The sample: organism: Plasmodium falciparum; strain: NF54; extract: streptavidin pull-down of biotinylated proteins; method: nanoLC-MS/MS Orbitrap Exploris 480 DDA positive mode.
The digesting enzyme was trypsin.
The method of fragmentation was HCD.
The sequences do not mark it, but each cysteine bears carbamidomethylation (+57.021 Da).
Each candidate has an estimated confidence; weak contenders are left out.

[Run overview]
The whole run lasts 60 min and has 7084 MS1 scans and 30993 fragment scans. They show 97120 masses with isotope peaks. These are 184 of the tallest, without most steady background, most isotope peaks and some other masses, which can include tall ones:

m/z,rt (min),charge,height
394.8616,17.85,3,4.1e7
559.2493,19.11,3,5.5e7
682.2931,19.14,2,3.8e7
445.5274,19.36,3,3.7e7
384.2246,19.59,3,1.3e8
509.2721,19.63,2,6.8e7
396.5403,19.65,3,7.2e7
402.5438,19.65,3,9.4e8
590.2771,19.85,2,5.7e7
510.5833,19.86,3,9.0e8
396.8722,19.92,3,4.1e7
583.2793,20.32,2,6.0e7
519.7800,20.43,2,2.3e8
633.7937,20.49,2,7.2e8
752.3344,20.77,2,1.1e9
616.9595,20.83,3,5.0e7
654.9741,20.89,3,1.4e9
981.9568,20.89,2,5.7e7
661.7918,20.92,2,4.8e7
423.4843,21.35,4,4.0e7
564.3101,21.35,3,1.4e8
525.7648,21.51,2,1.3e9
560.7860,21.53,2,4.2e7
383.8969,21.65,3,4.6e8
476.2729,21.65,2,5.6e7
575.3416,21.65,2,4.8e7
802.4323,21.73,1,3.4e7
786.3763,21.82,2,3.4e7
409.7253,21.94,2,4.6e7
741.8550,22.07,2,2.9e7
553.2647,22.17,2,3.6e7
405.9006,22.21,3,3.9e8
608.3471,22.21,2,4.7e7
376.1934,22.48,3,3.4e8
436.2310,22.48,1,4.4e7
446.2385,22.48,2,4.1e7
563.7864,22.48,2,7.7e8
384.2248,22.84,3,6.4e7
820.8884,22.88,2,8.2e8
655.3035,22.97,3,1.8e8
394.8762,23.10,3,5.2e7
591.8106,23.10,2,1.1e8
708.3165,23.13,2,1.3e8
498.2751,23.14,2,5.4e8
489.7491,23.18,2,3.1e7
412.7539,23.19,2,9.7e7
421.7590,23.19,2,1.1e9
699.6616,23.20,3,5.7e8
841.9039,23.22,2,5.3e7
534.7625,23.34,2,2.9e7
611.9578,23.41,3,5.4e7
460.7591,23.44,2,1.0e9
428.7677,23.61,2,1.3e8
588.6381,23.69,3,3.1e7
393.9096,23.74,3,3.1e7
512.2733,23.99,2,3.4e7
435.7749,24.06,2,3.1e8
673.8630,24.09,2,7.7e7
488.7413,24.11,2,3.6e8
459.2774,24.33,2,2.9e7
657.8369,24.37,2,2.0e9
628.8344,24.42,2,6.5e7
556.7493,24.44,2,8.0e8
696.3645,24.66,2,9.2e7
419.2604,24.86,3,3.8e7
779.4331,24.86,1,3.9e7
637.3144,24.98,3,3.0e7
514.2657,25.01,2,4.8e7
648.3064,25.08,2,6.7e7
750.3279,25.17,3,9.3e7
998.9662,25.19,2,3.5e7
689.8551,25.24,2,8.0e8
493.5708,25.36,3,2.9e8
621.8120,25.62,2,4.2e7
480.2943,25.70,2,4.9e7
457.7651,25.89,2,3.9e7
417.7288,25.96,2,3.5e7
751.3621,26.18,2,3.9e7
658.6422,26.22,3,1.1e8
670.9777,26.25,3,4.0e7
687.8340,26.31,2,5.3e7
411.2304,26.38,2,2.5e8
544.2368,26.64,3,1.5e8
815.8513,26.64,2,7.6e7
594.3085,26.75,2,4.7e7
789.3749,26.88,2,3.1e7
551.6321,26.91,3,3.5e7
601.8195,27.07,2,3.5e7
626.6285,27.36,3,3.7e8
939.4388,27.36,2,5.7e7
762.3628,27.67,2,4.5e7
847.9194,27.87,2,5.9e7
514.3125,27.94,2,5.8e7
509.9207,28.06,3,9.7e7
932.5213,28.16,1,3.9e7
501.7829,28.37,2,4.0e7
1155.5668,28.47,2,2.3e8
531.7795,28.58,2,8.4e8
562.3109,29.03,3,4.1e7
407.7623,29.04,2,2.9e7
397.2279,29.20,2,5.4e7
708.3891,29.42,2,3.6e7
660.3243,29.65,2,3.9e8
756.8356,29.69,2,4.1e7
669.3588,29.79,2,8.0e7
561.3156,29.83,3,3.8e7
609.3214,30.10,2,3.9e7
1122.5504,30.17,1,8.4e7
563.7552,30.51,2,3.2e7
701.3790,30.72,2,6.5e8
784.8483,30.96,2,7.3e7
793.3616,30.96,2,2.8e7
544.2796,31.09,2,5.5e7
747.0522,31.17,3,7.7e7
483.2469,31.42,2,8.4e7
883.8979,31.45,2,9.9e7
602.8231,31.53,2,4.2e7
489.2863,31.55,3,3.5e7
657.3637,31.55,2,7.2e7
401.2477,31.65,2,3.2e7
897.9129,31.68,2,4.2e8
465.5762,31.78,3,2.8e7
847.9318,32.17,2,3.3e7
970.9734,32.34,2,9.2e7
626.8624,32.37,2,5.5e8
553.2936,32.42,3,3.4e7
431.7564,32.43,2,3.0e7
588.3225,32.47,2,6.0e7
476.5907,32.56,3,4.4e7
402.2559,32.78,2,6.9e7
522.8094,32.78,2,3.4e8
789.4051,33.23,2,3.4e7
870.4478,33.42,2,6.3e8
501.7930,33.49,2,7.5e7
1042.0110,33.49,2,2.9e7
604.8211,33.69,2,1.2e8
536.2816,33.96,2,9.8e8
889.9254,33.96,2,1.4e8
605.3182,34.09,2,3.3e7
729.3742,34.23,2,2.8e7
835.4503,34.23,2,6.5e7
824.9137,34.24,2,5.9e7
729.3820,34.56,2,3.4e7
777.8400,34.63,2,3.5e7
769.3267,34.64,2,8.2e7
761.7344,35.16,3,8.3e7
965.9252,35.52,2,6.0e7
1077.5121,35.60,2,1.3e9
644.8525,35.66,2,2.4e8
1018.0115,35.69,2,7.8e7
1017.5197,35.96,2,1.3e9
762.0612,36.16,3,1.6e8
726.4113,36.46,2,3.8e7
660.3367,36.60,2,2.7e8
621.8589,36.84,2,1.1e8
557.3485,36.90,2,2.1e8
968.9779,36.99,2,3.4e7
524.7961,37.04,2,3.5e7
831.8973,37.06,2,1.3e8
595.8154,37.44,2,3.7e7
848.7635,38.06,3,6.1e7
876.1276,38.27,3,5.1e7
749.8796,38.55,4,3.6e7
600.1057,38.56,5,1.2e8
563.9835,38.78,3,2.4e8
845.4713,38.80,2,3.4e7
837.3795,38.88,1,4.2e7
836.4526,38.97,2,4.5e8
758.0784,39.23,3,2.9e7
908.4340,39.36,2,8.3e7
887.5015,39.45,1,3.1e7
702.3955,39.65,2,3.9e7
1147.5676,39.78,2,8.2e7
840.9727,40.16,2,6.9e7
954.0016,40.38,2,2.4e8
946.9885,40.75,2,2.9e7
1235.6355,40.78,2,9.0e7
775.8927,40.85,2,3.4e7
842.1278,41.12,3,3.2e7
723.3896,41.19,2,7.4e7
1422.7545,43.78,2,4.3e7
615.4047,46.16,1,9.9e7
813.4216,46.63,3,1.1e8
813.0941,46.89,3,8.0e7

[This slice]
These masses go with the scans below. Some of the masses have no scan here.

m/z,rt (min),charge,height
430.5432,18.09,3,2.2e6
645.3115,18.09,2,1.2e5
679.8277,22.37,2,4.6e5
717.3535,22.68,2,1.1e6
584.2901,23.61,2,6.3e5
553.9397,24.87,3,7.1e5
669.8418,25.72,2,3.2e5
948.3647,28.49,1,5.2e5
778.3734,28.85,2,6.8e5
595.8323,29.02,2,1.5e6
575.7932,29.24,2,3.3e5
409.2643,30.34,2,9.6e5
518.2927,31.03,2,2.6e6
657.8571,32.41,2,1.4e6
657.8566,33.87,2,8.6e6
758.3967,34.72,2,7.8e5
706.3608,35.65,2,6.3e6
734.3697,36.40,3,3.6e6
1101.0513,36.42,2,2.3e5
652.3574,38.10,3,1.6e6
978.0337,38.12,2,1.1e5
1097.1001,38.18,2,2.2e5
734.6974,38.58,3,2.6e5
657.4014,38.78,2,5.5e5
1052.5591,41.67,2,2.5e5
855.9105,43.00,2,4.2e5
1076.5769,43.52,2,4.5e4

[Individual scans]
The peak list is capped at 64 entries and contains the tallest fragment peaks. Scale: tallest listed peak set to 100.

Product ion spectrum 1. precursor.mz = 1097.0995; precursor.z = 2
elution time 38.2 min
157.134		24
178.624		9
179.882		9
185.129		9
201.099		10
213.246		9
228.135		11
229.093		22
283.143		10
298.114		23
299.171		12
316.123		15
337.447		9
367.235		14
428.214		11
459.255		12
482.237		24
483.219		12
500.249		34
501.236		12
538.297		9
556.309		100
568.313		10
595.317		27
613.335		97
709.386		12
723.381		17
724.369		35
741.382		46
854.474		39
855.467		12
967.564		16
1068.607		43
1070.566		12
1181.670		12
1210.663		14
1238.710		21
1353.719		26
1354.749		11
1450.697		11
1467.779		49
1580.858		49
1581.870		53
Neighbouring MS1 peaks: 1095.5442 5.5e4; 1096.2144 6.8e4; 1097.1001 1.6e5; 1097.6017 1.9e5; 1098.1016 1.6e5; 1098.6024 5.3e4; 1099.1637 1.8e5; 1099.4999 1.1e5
Peak assignments: y6 at 556.309; b6 at 613.335; b15 13C at 1581.870; y15 at 1467.779; b15 at 1580.858; y8 at 741.382; y11 at 1068.607; y9 at 854.474; y8-NH3 at 724.369; b5 at 500.249; b6-H2O at 595.317; y14 at 1353.719; a2 at 157.134; b5-H2O at 482.237; int(NNS-H2O) at 298.114; int(NN) at 229.093; y13 at 1238.710; y8-H2O at 723.381; y10 at 967.564; int(NNS) at 316.123; b3 at 299.171; b7-NH3 at 709.386; y5 at 459.255; y12 at 1181.670; b5-NH3 at 483.219; int(IN) at 228.135; int(NN-CO) at 201.099; y6-H2O at 538.297; b2 at 185.129
Peptide: AINNSILNDGITLIQGPPGTGK [99%]

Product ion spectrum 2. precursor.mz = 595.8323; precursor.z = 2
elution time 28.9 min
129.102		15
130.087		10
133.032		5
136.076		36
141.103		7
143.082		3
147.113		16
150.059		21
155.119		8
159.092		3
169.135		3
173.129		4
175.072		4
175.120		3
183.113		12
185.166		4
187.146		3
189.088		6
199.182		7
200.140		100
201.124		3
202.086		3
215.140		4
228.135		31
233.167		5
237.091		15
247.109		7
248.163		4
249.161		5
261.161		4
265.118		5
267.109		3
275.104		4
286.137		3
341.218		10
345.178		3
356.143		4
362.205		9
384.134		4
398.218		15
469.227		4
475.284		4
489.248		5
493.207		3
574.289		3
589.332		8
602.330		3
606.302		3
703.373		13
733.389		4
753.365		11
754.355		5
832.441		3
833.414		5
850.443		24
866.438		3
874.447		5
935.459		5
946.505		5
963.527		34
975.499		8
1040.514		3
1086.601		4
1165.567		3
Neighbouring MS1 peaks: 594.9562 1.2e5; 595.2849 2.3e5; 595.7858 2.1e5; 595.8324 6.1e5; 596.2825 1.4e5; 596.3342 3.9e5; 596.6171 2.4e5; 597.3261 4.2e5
Peak assignments: a2 at 200.140; y8 at 963.527; b2 at 228.135; y7 at 850.443; y1 at 147.113; y1-H2O at 129.102; y6 at 703.373; y1-NH3 at 130.087; b3 at 341.218; y3 at 362.205; y5 at 589.332; int(LF-CO) at 233.167; y7-NH3 at 833.414; int(LFNN) at 489.248; y8-NH3 at 946.505; y2 at 248.163; int(LF) at 261.161; y4 at 475.284; b5 at 602.330; y7-H2O at 832.441; y3-NH3 at 345.178
Peptide: NILFNNINTK [99%]

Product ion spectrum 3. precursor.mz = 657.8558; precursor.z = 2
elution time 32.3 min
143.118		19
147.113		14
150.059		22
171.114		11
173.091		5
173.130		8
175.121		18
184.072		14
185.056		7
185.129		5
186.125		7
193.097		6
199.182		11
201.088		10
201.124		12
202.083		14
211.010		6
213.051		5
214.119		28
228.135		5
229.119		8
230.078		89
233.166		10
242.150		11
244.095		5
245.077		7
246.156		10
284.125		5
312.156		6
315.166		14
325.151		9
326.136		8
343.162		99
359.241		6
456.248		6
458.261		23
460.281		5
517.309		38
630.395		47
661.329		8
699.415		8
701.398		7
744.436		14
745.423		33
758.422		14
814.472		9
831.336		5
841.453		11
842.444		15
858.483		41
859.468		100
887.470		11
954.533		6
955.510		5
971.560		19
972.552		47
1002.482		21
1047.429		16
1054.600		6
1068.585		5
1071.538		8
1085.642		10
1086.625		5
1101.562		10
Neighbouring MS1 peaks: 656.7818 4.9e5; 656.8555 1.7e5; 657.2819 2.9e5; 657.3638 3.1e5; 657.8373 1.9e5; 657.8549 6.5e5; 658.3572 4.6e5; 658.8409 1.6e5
Peak assignments: y8 at 859.468; b3 at 343.162; b2 at 230.078; y9 at 972.552; y6 at 630.395; y5 at 517.309; y7 at 745.423; int(LG-CO) at 143.118; y1 at 175.121; y8-NH3 at 842.444; a2 at 202.083; a3 at 315.166; int(DL-CO) at 201.124; y8-H2O at 841.453; int(LG) at 171.114; y2 at 246.156; y10 at 1085.642; b3-H2O at 325.151; int(DL) at 229.119; b3-NH3 at 326.136; b4 at 456.248; y3 at 359.241; y9-H2O at 954.533; y4 at 460.281; y9-NH3 at 955.510; int(IA) at 185.129; int(IN) at 228.135; b2-NH3 at 213.051
Peptide: NDLINN(deam)LGTIAR [80%] or NDLIN(deam)NLGTIAR [15%]
Localization is not certain.

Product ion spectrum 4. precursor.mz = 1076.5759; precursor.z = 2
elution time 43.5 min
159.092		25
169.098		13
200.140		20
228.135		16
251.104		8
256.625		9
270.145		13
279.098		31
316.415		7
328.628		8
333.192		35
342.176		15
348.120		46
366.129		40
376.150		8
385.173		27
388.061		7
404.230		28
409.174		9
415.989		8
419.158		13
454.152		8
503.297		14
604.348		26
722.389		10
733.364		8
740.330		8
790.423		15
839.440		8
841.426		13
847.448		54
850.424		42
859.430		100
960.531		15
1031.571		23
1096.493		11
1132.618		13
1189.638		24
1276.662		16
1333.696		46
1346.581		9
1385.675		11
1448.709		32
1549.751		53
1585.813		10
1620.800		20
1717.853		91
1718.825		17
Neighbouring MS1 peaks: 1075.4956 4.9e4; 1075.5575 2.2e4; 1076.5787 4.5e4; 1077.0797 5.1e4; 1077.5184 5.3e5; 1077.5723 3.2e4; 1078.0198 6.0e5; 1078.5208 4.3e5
Peak assignments: no assignments
Peptide: no peptide assigned
Seems to contain ions of: YDSAPATDGSGTALGWTVAWK, 2+, precursor 1077.52. Ions: b2 at 279.098; y2 at 333.192; b3 at 366.129; y3 at 404.230; y4 at 503.297; y5 at 604.348; y6 at 790.423; y7 at 847.448; y8 at 960.531; y9 at 1031.571; y10 at 1132.618; y11 at 1189.638; y12 at 1276.662; y13 at 1333.696; y14 at 1448.709; y16 at 1620.800; y17 at 1717.853

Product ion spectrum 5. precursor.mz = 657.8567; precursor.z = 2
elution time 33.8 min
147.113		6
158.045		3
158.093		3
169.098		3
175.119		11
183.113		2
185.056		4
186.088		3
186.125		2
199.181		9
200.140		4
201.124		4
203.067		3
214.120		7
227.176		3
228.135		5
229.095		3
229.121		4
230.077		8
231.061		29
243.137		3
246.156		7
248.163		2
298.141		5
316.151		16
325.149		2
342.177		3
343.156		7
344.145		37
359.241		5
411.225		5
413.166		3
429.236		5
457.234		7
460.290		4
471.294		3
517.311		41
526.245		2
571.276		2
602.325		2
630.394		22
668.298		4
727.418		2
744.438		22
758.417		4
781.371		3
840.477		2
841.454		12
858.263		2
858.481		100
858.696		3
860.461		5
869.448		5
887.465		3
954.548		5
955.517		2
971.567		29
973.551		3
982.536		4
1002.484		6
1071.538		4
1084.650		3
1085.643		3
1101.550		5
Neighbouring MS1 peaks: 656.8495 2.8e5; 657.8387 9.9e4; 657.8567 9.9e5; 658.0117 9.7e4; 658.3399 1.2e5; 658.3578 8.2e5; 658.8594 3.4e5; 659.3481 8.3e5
Peak assignments: y8 at 858.481; y5 at 517.311; b3 at 344.145; y9 at 971.567; b2 at 231.061; y6 at 630.394; y7 at 744.438; a3 at 316.151; y8-NH3 at 841.454; y1 at 175.119; int(LI-CO) at 199.181; y2 at 246.156; b4 at 457.234; y3 at 359.241; a4 at 429.236; int(IN) at 228.135; y9-NH3 at 954.548; y4 at 460.290; int(DL-CO) at 201.124; int(DL) at 229.121; int(IN-CO) at 200.140; int(NN) at 229.095; y1-NH3 at 158.093; int(LI) at 227.176; y10 at 1084.650; b7-NH3 at 781.371; int(INN) at 342.177; a2 at 203.067; y7-NH3 at 727.418; y8-H2O at 840.477; b5 at 571.276
Peptide: N(deam)DLINNLGTIAR [98%]

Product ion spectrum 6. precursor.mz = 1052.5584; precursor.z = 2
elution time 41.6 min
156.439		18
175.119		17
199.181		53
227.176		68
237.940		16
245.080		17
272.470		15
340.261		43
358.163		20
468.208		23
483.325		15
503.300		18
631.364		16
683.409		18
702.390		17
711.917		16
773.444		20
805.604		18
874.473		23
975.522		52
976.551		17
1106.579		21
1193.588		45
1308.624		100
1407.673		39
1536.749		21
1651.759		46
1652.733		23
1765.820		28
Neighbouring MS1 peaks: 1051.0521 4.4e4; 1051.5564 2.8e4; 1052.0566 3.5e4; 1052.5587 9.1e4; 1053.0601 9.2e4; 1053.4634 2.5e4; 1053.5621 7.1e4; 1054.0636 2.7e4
Peak assignments: y12 at 1308.624; b2 at 227.176; a2 at 199.181; y9 at 975.522; y15 at 1651.759; y11 at 1193.588; b3 at 340.261; y13 at 1407.673; y8 at 874.473; y10 at 1106.579; y14 at 1536.749; int(LDE) at 358.163; y4 at 503.300; y1 at 175.119; int(DE) at 245.080; y6 at 702.390; y5 at 631.364
Peptide: IIILDEVDSMTTAAQQSLR [99%]

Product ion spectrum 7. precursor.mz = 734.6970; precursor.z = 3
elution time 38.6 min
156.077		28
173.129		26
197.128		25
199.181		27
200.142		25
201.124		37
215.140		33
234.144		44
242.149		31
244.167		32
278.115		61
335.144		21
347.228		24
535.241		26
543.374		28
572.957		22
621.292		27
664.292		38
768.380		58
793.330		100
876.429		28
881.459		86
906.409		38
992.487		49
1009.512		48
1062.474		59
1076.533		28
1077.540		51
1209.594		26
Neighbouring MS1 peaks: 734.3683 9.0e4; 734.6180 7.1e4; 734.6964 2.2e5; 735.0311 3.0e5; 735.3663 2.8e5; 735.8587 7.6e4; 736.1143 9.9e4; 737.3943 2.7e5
Peak assignments: b6 at 793.330; y7 at 881.459; y6 at 768.380; y8-NH3 at 992.487; y8 at 1009.512; y2 at 234.144; b7 at 906.409; int(IS) at 201.124; int(LQ) at 242.149; b4 at 535.241; int(IS-CO) at 173.129; y3 at 347.228
Peptide: NHPWQ(deam)EISSLQLEEYLSK [55%] or N(deam)HPWQEISSLQLEEYLSK [40%]
Localization is not certain.

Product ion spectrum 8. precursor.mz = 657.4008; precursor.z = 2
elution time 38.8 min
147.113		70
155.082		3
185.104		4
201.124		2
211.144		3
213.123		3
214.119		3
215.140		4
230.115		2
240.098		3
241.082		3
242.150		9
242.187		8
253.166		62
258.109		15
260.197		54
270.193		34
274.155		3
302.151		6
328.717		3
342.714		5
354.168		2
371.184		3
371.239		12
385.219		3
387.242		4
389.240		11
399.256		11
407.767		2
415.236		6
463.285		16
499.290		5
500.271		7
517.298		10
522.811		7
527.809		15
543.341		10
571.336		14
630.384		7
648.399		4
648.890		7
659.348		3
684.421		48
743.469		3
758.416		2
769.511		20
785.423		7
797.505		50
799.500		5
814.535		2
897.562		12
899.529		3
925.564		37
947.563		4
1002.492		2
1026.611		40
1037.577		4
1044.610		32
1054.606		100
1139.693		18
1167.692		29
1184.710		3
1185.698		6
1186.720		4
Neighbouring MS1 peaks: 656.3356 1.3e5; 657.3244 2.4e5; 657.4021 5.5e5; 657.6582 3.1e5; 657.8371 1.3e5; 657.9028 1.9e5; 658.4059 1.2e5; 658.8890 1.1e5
Peak assignments: b9 at 1054.606; y1 at 147.113; b2-NH3 at 253.166; y2 at 260.197; b7 at 797.505; b6 at 684.421; a9 at 1026.611; b8 at 925.564; b2 at 270.193; y9 at 1044.610; b10 at 1167.692; a7 at 769.511; a10 at 1139.693; b8^2+ at 463.285; b9^2+ at 527.809; int(QE) at 258.109; b5 at 571.336; y3 at 389.240; b7^2+ at 399.256; y4 at 517.298; a5 at 543.341; int(IQ) at 242.150; y2-H2O at 242.187; y4-NH3 at 500.271; y5 at 630.384; y9^2+ at 522.811; parent-NH3^2+ at 648.890; int(PGF) at 302.151; int(PGFI) at 415.236; y4-H2O at 499.290; b6^2+ at 342.714; parent-H2O^2+ at 648.399; b9-NH3 at 1037.577; y8 at 947.563; int(QE-H2O) at 240.098; int(PG) at 155.082; y6 at 743.469; int(QE-CO) at 230.115
Peptide: LRPGFIIQELK [99%]

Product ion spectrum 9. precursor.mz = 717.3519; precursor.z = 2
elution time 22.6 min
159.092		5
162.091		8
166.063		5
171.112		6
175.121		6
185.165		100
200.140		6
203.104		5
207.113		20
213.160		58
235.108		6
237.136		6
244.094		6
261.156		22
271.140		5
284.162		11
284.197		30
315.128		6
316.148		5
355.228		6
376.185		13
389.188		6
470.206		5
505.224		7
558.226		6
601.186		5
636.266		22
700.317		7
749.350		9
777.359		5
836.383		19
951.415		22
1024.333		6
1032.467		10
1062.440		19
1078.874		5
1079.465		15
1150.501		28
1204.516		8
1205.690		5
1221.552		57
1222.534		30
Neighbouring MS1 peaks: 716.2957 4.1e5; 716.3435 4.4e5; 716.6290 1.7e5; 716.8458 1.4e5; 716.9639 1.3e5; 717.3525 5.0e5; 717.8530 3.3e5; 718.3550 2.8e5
Peak assignments: a2 at 185.165; b2 at 213.160; y11 at 1221.552; b3 at 284.197; y10 at 1150.501; y8 at 951.415; y5 at 636.266; y2 at 261.156; y7 at 836.383; y9-NH3 at 1062.440; y9 at 1079.465; y3 at 376.185; y6 at 749.350; y11-NH3 at 1204.516; y4 at 505.224; int(VA) at 171.112; b4 at 355.228; int(AQD) at 315.128; int(QD) at 244.094; int(AAQ) at 271.140
Peptide: IVAAQDSLMEDNK [99%]

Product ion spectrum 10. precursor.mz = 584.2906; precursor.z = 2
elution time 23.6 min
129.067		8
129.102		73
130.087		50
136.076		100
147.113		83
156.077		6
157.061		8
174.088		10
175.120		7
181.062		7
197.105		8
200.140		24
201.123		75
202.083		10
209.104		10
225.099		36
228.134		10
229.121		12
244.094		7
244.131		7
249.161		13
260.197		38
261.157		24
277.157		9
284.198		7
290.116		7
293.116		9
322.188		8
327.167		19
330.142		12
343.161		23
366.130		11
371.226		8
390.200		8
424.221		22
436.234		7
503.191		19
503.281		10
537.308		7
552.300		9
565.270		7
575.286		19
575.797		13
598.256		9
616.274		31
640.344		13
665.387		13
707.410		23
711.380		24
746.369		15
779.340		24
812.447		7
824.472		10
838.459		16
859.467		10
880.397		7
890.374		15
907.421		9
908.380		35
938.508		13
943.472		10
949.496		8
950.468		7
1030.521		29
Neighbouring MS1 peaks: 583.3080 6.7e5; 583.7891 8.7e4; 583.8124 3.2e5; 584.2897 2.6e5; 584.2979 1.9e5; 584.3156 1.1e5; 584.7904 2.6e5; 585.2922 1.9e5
Peak assignments: Y immonium at 136.076; y1 at 147.113; y1-H2O at 129.102; y1-NH3 at 130.087; y2 at 260.197; b2 at 225.099; b7 at 908.380; b5 at 616.274; y8 at 1030.521; b6 at 779.340; b4 at 503.191; parent-H2O^2+ at 575.286; b7-H2O at 890.374; y5 at 665.387; int(IY-CO) at 249.161; int(SYD) at 366.130; y7 at 943.472; int(YE) at 293.116; int(IY) at 277.157; y4 at 552.300; y3-H2O at 371.226; a2 at 197.105
Peptide: HSYDIYEIK [99%]

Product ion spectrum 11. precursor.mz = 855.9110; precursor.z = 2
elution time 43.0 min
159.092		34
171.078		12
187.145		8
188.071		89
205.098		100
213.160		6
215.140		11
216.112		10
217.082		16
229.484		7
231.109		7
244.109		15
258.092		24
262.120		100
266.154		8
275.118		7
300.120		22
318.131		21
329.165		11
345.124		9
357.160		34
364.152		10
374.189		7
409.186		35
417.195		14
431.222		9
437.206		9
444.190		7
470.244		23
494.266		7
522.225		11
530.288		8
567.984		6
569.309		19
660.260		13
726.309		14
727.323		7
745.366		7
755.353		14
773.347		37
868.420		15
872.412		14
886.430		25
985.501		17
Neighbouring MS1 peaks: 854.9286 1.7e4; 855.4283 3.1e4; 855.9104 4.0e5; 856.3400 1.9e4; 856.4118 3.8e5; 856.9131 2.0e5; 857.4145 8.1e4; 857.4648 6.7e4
Peak assignments: y2 at 262.120; y1 at 205.098; b7 at 773.347; y3 at 409.186; W immonium at 159.092; int(PCV) at 357.160; b8 at 886.430; int(PC) at 258.092; int(PCVL) at 470.244; int(DSP) at 300.120; int(TSE) at 318.131; int(PCVLV) at 569.309; b9 at 985.501; int(TD) at 217.082; y2-H2O at 244.109; b8-H2O at 868.420; b4 at 417.195; y6 at 726.309; b7-H2O at 755.353; b2 at 215.140; int(SEF) at 364.152; int(SPC) at 345.124; a2 at 187.145; int(SPCV) at 444.190; int(VL) at 213.160
Peptide: ITDSPCVLVTSEFGW [99%]

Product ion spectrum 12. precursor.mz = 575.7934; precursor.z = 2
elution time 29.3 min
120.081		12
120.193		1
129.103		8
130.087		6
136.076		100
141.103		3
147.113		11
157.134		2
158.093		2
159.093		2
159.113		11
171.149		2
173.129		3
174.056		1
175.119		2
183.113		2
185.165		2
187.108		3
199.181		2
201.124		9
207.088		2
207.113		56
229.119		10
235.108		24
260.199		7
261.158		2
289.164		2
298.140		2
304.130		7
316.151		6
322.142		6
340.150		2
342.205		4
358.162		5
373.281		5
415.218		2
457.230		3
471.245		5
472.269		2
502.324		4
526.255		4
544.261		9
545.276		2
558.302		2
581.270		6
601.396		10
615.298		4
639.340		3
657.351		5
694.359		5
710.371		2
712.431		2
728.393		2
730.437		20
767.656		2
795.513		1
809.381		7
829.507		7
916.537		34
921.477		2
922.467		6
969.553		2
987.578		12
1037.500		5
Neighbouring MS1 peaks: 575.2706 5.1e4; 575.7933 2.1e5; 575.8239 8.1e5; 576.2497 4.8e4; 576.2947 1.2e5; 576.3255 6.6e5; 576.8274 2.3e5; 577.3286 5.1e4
Peak assignments: Y immonium at 136.076; b2 at 229.119; a2 at 201.124; y6 at 809.381; y7 at 922.467; y4 at 581.270; y5 at 694.359; y8 at 1037.500; b3 at 342.205; b4 at 457.230; y2 at 289.164; y1 at 175.119; y1-NH3 at 158.093
Peptide: LDLDLYENR [99%]
Likely co-fragmented peptide: YASVEVEIIK, 2+, precursor 575.82. Ions: y1 at 147.113; b2 at 235.108; y2 at 260.199; b3 at 322.142; y3 at 373.281; y4 at 502.324; y5 at 601.396; y6 at 730.437; y7 at 829.507; y8 at 916.537; y9 at 987.578

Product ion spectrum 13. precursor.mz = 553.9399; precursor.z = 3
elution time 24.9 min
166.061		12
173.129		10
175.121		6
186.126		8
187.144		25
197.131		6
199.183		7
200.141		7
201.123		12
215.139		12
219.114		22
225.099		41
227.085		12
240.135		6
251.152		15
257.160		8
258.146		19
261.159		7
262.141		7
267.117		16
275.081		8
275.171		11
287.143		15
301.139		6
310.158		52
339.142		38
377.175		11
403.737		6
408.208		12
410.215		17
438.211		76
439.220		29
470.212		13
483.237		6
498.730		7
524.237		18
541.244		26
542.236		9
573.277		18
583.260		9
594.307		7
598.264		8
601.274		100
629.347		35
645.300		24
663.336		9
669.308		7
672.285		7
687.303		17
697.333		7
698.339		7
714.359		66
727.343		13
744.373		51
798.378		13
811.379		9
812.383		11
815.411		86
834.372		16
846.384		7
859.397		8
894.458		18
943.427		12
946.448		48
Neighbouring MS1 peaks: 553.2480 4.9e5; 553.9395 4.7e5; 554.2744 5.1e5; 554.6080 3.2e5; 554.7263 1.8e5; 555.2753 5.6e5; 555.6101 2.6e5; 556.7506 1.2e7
Peak assignments: b5 at 601.274; b4 at 438.211; b6 at 714.359; y8 at 946.448; y2-H2O at 258.146; a5 at 573.277; a4 at 410.215; b5-H2O at 583.260; b2 at 186.126; b6-NH3 at 697.333; b5^2+ at 301.139
Peptide: GKDHYLGNNQEKEK [30%]

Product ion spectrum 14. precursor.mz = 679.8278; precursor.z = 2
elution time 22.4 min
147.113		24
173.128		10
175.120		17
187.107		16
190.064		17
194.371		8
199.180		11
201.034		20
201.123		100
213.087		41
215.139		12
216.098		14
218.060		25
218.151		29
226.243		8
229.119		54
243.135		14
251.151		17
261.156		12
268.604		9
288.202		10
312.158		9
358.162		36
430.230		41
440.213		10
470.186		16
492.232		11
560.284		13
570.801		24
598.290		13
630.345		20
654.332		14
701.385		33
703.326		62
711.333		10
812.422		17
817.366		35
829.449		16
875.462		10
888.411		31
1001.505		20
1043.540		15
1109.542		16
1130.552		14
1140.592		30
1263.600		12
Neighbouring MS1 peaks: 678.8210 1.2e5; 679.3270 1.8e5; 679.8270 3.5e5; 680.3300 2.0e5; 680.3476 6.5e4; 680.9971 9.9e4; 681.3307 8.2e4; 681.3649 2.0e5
Peak assignments: a2 at 201.123; y6 at 703.326; b2 at 229.119; b3 at 358.162; y7 at 817.366; y8 at 888.411; y1 at 147.113; y9 at 1001.505; int(PNEE) at 470.186; y10 at 1130.552; y4 at 492.232
Peptide: DLELANPNEESK [99%]
Likely co-fragmented peptide: GCPDVQASLPDAK, 2+, precursor 679.32. Ions: b2 at 218.060; y2 at 218.151; y4 at 430.230; y6 at 630.345; y7 at 701.385; y8 at 829.449; y10 at 1043.540; y11 at 1140.592

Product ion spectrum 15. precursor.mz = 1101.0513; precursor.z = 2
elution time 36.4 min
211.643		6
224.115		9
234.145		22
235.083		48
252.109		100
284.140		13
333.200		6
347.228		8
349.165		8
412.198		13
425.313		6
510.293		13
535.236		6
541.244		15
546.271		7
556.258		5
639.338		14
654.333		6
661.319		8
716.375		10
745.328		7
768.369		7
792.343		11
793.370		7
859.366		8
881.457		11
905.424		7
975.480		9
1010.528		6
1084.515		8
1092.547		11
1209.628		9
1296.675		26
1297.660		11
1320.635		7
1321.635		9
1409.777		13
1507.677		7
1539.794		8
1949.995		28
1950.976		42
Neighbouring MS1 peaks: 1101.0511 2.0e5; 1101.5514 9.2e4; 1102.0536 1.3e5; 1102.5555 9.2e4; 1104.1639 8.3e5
Peak assignments: b2 at 252.109; b2-NH3 at 235.083; y16 at 1949.995; y11 at 1296.675; y2 at 234.145; int(PWQE) at 541.244; y5 at 639.338; int(PWQ) at 412.198; int(PW) at 284.140; y4 at 510.293; y12 at 1409.777; parent-NH3^2+ at 1092.547; y7 at 881.457; b6 at 792.343; a2 at 224.115; b11 13C at 1321.635; y10 at 1209.628; y16^2+ at 975.480; b3 at 349.165; y3 at 347.228; y6 at 768.369; b11 at 1320.635; b7 at 905.424; b4 at 535.236
Peptide: NHPWQEISSLQLEEYLSK [99%]

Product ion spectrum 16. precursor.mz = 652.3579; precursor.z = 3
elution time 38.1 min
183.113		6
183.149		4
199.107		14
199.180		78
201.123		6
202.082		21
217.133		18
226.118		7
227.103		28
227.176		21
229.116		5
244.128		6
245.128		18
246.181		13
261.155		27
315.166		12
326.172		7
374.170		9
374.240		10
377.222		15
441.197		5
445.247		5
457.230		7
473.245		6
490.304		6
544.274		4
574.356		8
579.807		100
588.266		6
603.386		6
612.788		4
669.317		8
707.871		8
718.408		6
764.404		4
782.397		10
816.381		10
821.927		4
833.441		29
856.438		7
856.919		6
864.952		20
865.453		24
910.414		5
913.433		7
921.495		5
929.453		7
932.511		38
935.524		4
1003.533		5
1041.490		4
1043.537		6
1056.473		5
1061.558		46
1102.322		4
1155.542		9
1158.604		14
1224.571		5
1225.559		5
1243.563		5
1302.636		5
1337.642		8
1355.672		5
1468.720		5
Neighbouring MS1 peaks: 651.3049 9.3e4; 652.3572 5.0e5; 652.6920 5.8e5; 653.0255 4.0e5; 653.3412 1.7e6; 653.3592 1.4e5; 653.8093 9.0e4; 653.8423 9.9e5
Peak assignments: a2 at 199.180; y2 at 261.155; y15^2+ 13C at 865.453; b2 at 227.176; y15^2+ at 864.952; int(ISN) at 315.166; y3 at 374.240; y12^2+ at 707.871; y5 at 574.356; y15-NH3^2+ at 856.438; y2-NH3 at 244.128; y16^2+ at 921.495; b9-NH3 at 1003.533; y13^2+ at 764.404; y8 at 935.524
Peptide: LISNLLDNHDFVSIINK [99%]
Likely co-fragmented peptide: FPEVDDLIMVK, 2+, precursor 653.34. Ions: b2 at 245.128; y2 at 246.181; b3 at 374.170; y3 at 377.222; y4 at 490.304; b5 at 588.266; y5 at 603.386; b7 at 816.381; y7 at 833.441; y8 at 932.511; y9 at 1061.558; y10 at 1158.604

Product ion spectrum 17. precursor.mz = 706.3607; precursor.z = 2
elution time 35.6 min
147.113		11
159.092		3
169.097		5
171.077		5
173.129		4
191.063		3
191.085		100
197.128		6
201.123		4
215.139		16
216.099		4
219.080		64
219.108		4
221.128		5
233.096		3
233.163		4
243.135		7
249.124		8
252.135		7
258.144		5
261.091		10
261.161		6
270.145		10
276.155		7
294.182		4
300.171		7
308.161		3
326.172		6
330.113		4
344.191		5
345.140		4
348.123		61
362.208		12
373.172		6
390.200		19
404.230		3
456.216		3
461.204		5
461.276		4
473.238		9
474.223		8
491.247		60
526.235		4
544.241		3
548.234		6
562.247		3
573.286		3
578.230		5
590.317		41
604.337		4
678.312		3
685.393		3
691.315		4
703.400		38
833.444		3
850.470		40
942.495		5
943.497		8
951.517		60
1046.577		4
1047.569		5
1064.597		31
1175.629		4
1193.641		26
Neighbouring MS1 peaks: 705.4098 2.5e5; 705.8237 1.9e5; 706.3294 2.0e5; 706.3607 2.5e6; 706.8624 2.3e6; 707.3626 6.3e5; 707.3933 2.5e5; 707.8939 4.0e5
Peak assignments: a2 at 191.085; b2 at 219.080; b3 at 348.123; y8 at 951.517; y4 at 491.247; y5 at 590.317; y7 at 850.470; y6 at 703.400; y9 at 1064.597; y10 at 1193.641; y3 at 390.200; int(LT) at 215.139; int(LTF) at 362.208; y1 at 147.113; int(ME) at 261.091; y4-H2O at 473.238; int(TF) at 249.124; y4-NH3 at 474.223; y2 at 276.155; int(EL) at 243.135; y3-NH3 at 373.172; int(FL) at 261.161; int(LT-H2O) at 197.128; y2-H2O at 258.144; y9-NH3 at 1047.569; int(TF-CO) at 221.128; b4 at 461.204; b3-H2O at 330.113; int(TNE) at 345.140; y9-H2O at 1046.577; int(TN) at 216.099; y10-H2O at 1175.629; int(FL-CO) at 233.163; int(TFLV) at 461.276; b6-H2O at 691.315; int(VT-CO) at 173.129; int(VT) at 201.123; b5-H2O at 544.241; y5-NH3 at 573.286; b5 at 562.247; y7-NH3 at 833.444; int(ME-CO) at 233.096; y6-H2O at 685.393
Peptide: SMELTFLVTNEK [99%]

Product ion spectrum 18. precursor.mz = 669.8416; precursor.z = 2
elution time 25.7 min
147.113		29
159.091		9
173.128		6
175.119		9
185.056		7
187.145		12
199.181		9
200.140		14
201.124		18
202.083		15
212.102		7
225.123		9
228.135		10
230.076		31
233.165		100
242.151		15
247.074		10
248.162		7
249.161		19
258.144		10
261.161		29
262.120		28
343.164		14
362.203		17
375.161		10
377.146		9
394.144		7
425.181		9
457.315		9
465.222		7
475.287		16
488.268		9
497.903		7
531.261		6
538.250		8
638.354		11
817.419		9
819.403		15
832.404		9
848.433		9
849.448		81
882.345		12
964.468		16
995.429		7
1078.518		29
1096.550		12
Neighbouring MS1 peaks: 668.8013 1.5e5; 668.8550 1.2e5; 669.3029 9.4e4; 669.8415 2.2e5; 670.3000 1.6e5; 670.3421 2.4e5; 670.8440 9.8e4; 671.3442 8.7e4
Peak assignments: a2 at 233.165; y7 at 849.448; int(ND) at 230.076; b2 at 261.161; y1 at 147.113; y9 at 1078.518; int(FN) at 262.120; y3 at 362.203; y8 at 964.468; y4 at 475.287; int(ND-CO) at 202.083; int(IN-CO) at 200.140; y5 at 638.354; int(IN) at 228.135; int(FND) at 377.146; y2 at 248.162; int(PN) at 212.102
Peptide: LFNDPNYINTK [99%]

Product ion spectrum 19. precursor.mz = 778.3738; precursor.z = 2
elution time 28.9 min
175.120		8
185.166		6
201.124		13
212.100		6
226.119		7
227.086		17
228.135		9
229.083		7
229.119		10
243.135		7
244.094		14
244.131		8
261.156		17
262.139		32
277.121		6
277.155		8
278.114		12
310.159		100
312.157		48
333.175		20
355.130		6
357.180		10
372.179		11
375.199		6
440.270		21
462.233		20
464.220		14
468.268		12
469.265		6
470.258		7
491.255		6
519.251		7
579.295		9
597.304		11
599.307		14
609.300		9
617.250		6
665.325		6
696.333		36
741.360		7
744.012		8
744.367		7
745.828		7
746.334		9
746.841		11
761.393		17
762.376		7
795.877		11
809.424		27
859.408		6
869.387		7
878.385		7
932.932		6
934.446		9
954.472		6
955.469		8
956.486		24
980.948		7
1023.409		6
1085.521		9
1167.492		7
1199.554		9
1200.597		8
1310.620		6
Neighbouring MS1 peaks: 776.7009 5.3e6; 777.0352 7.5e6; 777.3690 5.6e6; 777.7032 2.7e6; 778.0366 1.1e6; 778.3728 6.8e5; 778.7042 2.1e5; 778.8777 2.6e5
Peak assignments: y6 at 696.333; y7 at 809.424; y8 at 956.486; y4 at 462.233; y2 at 261.156; a2 at 201.124; b2 at 229.119; b3 at 357.180; y5 at 609.300; y9 at 1085.521; y2-NH3 at 244.131; y3 at 375.199
Peptide: IDQNEFISFSNNK [99%]

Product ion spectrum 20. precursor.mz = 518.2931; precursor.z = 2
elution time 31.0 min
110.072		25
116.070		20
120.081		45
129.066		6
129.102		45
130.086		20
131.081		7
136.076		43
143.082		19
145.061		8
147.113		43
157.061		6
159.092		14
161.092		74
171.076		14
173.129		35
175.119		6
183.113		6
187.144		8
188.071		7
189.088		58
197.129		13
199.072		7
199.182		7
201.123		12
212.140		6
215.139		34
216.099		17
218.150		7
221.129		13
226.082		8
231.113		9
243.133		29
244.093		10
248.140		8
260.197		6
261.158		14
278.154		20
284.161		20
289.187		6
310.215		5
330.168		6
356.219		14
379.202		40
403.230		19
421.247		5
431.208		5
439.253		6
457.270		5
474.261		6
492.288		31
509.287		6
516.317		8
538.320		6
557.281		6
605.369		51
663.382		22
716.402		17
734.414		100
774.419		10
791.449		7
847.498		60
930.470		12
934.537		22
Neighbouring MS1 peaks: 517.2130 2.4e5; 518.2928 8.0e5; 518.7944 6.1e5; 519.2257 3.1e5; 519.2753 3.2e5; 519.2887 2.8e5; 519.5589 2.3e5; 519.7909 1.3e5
Peak assignments: y6 at 734.414; a2 at 161.092; y7 at 847.498; b2 at 189.088; y5 at 605.369; y1-H2O at 129.102; y1 at 147.113; y3 at 379.202; int(SI-CO) at 173.129; int(LT) at 215.139; y4 at 492.288; int(IE) at 243.133; y8 at 934.537; y1-NH3 at 130.086; b3-H2O at 284.161; y2 at 278.154; y6-H2O at 716.402; b2-H2O at 171.076; int(IEI) at 356.219; int(LT-H2O) at 197.129; int(SI) at 201.123; int(LT-CO) at 187.144; int(SI-H2O) at 183.113; int(SIE) at 330.168; parent-H2O^2+ at 509.287; int(EILT) at 457.270
Peptide: TSIEILTMK [99%]

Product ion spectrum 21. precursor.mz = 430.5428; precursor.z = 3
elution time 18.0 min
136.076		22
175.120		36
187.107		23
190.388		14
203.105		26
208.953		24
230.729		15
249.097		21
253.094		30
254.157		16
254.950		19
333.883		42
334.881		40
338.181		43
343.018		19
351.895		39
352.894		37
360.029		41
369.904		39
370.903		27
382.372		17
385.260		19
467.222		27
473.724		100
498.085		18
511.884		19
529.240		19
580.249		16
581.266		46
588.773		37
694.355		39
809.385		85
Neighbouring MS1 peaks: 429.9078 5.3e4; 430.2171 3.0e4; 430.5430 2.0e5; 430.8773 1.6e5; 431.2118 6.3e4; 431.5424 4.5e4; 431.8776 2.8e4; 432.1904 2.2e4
Peak assignments: y7^2+ at 473.724; y6 at 809.385; y4 at 581.266; y2 at 338.181; y5 at 694.355; y9^2+ at 588.773; y1 at 175.120; int(HD) at 253.094; y3 at 467.222; Y immonium at 136.076; y8-H2O^2+ at 529.240; y9-NH3^2+ at 580.249
Peptide: ITEHDINEYR [99%]

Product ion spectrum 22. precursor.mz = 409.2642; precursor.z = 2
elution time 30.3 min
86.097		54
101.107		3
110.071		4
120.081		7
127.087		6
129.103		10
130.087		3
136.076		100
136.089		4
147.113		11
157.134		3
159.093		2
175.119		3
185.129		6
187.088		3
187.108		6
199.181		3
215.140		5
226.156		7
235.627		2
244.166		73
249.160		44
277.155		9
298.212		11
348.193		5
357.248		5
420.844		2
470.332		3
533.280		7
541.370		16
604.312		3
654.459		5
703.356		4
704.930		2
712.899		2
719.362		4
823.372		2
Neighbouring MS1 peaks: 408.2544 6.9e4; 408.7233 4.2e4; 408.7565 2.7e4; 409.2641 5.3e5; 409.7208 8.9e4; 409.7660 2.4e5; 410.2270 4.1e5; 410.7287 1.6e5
Peak assignments: Y immonium at 136.076; y2 at 244.166; L/I immonium at 86.097; a2 at 249.160; y5 at 541.370; y1 at 147.113; int(LAL) at 298.212; y1-H2O at 129.103; b2 at 277.155; y2-H2O at 226.156; int(LA) at 185.129; y6 at 654.459; b3 at 348.193; y3 at 357.248; y1-NH3 at 130.087; y4 at 470.332; int(LA-CO) at 157.134; K immonium at 101.107
Peptide: YLALIPK [99%]

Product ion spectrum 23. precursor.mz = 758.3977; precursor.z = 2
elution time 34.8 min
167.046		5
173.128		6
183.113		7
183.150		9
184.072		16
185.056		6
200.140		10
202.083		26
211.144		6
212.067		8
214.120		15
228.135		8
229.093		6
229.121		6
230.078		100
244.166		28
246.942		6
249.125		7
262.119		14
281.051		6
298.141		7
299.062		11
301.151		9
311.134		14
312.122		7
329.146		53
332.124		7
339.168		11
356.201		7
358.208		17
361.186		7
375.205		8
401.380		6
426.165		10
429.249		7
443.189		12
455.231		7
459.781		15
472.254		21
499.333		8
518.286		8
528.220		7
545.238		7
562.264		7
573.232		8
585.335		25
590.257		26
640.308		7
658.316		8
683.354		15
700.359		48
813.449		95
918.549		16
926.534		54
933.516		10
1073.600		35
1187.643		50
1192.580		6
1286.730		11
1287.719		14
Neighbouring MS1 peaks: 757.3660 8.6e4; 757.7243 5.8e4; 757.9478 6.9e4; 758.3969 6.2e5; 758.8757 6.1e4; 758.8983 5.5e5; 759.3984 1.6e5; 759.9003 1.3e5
Peak assignments: b2 at 230.078; y7 at 813.449; y8 at 926.534; b3 at 329.146; y10 at 1187.643; y6 at 700.359; y9 at 1073.600; y2 at 244.166; b5 at 590.257; a2 at 202.083; y5 at 585.335; y4 at 472.254; y3 at 358.208; int(VN) at 214.120; int(NF) at 262.119; b3-H2O at 311.134; b4 at 443.189; b4-NH3 at 426.165; int(LN-CO) at 200.140; a3 at 301.151; int(NFI) at 375.205; b5-NH3 at 573.232; int(LN) at 228.135; b2-H2O at 212.067; int(VNF) at 361.186; b3-NH3 at 312.122; a5 at 562.264; int(NN) at 229.093
Peptide: NDVNFIIDLNNPK [99%]

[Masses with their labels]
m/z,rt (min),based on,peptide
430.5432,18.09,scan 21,ITEHDINEYR
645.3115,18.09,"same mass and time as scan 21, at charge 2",ITEHDINEYR
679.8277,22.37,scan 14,DLELANPNEESK
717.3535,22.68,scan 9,IVAAQDSLMEDNK
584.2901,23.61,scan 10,HSYDIYEIK
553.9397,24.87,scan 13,GKDHYLGNNQEKEK (only a guess)
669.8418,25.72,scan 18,LFNDPNYINTK
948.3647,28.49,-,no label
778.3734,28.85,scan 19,IDQNEFISFSNNK
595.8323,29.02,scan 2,NILFNNINTK
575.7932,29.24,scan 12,LDLDLYENR
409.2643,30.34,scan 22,YLALIPK
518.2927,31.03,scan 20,TSIEILTMK
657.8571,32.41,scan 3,NDLINN(deam)LGTIAR (site uncertain)
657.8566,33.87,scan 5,N(deam)DLINNLGTIAR
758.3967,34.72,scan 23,NDVNFIIDLNNPK
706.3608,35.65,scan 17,SMELTFLVTNEK
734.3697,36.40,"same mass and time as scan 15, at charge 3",NHPWQEISSLQLEEYLSK
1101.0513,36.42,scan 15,NHPWQEISSLQLEEYLSK
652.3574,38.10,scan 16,LISNLLDNHDFVSIINK
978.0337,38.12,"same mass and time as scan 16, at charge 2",LISNLLDNHDFVSIINK
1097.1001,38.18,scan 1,AINNSILNDGITLIQGPPGTGK
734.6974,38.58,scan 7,NHPWQ(deam)EISSLQLEEYLSK (site uncertain)
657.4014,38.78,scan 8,LRPGFIIQELK
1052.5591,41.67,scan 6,IIILDEVDSMTTAAQQSLR
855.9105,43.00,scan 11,ITDSPCVLVTSEFGW
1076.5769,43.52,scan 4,no label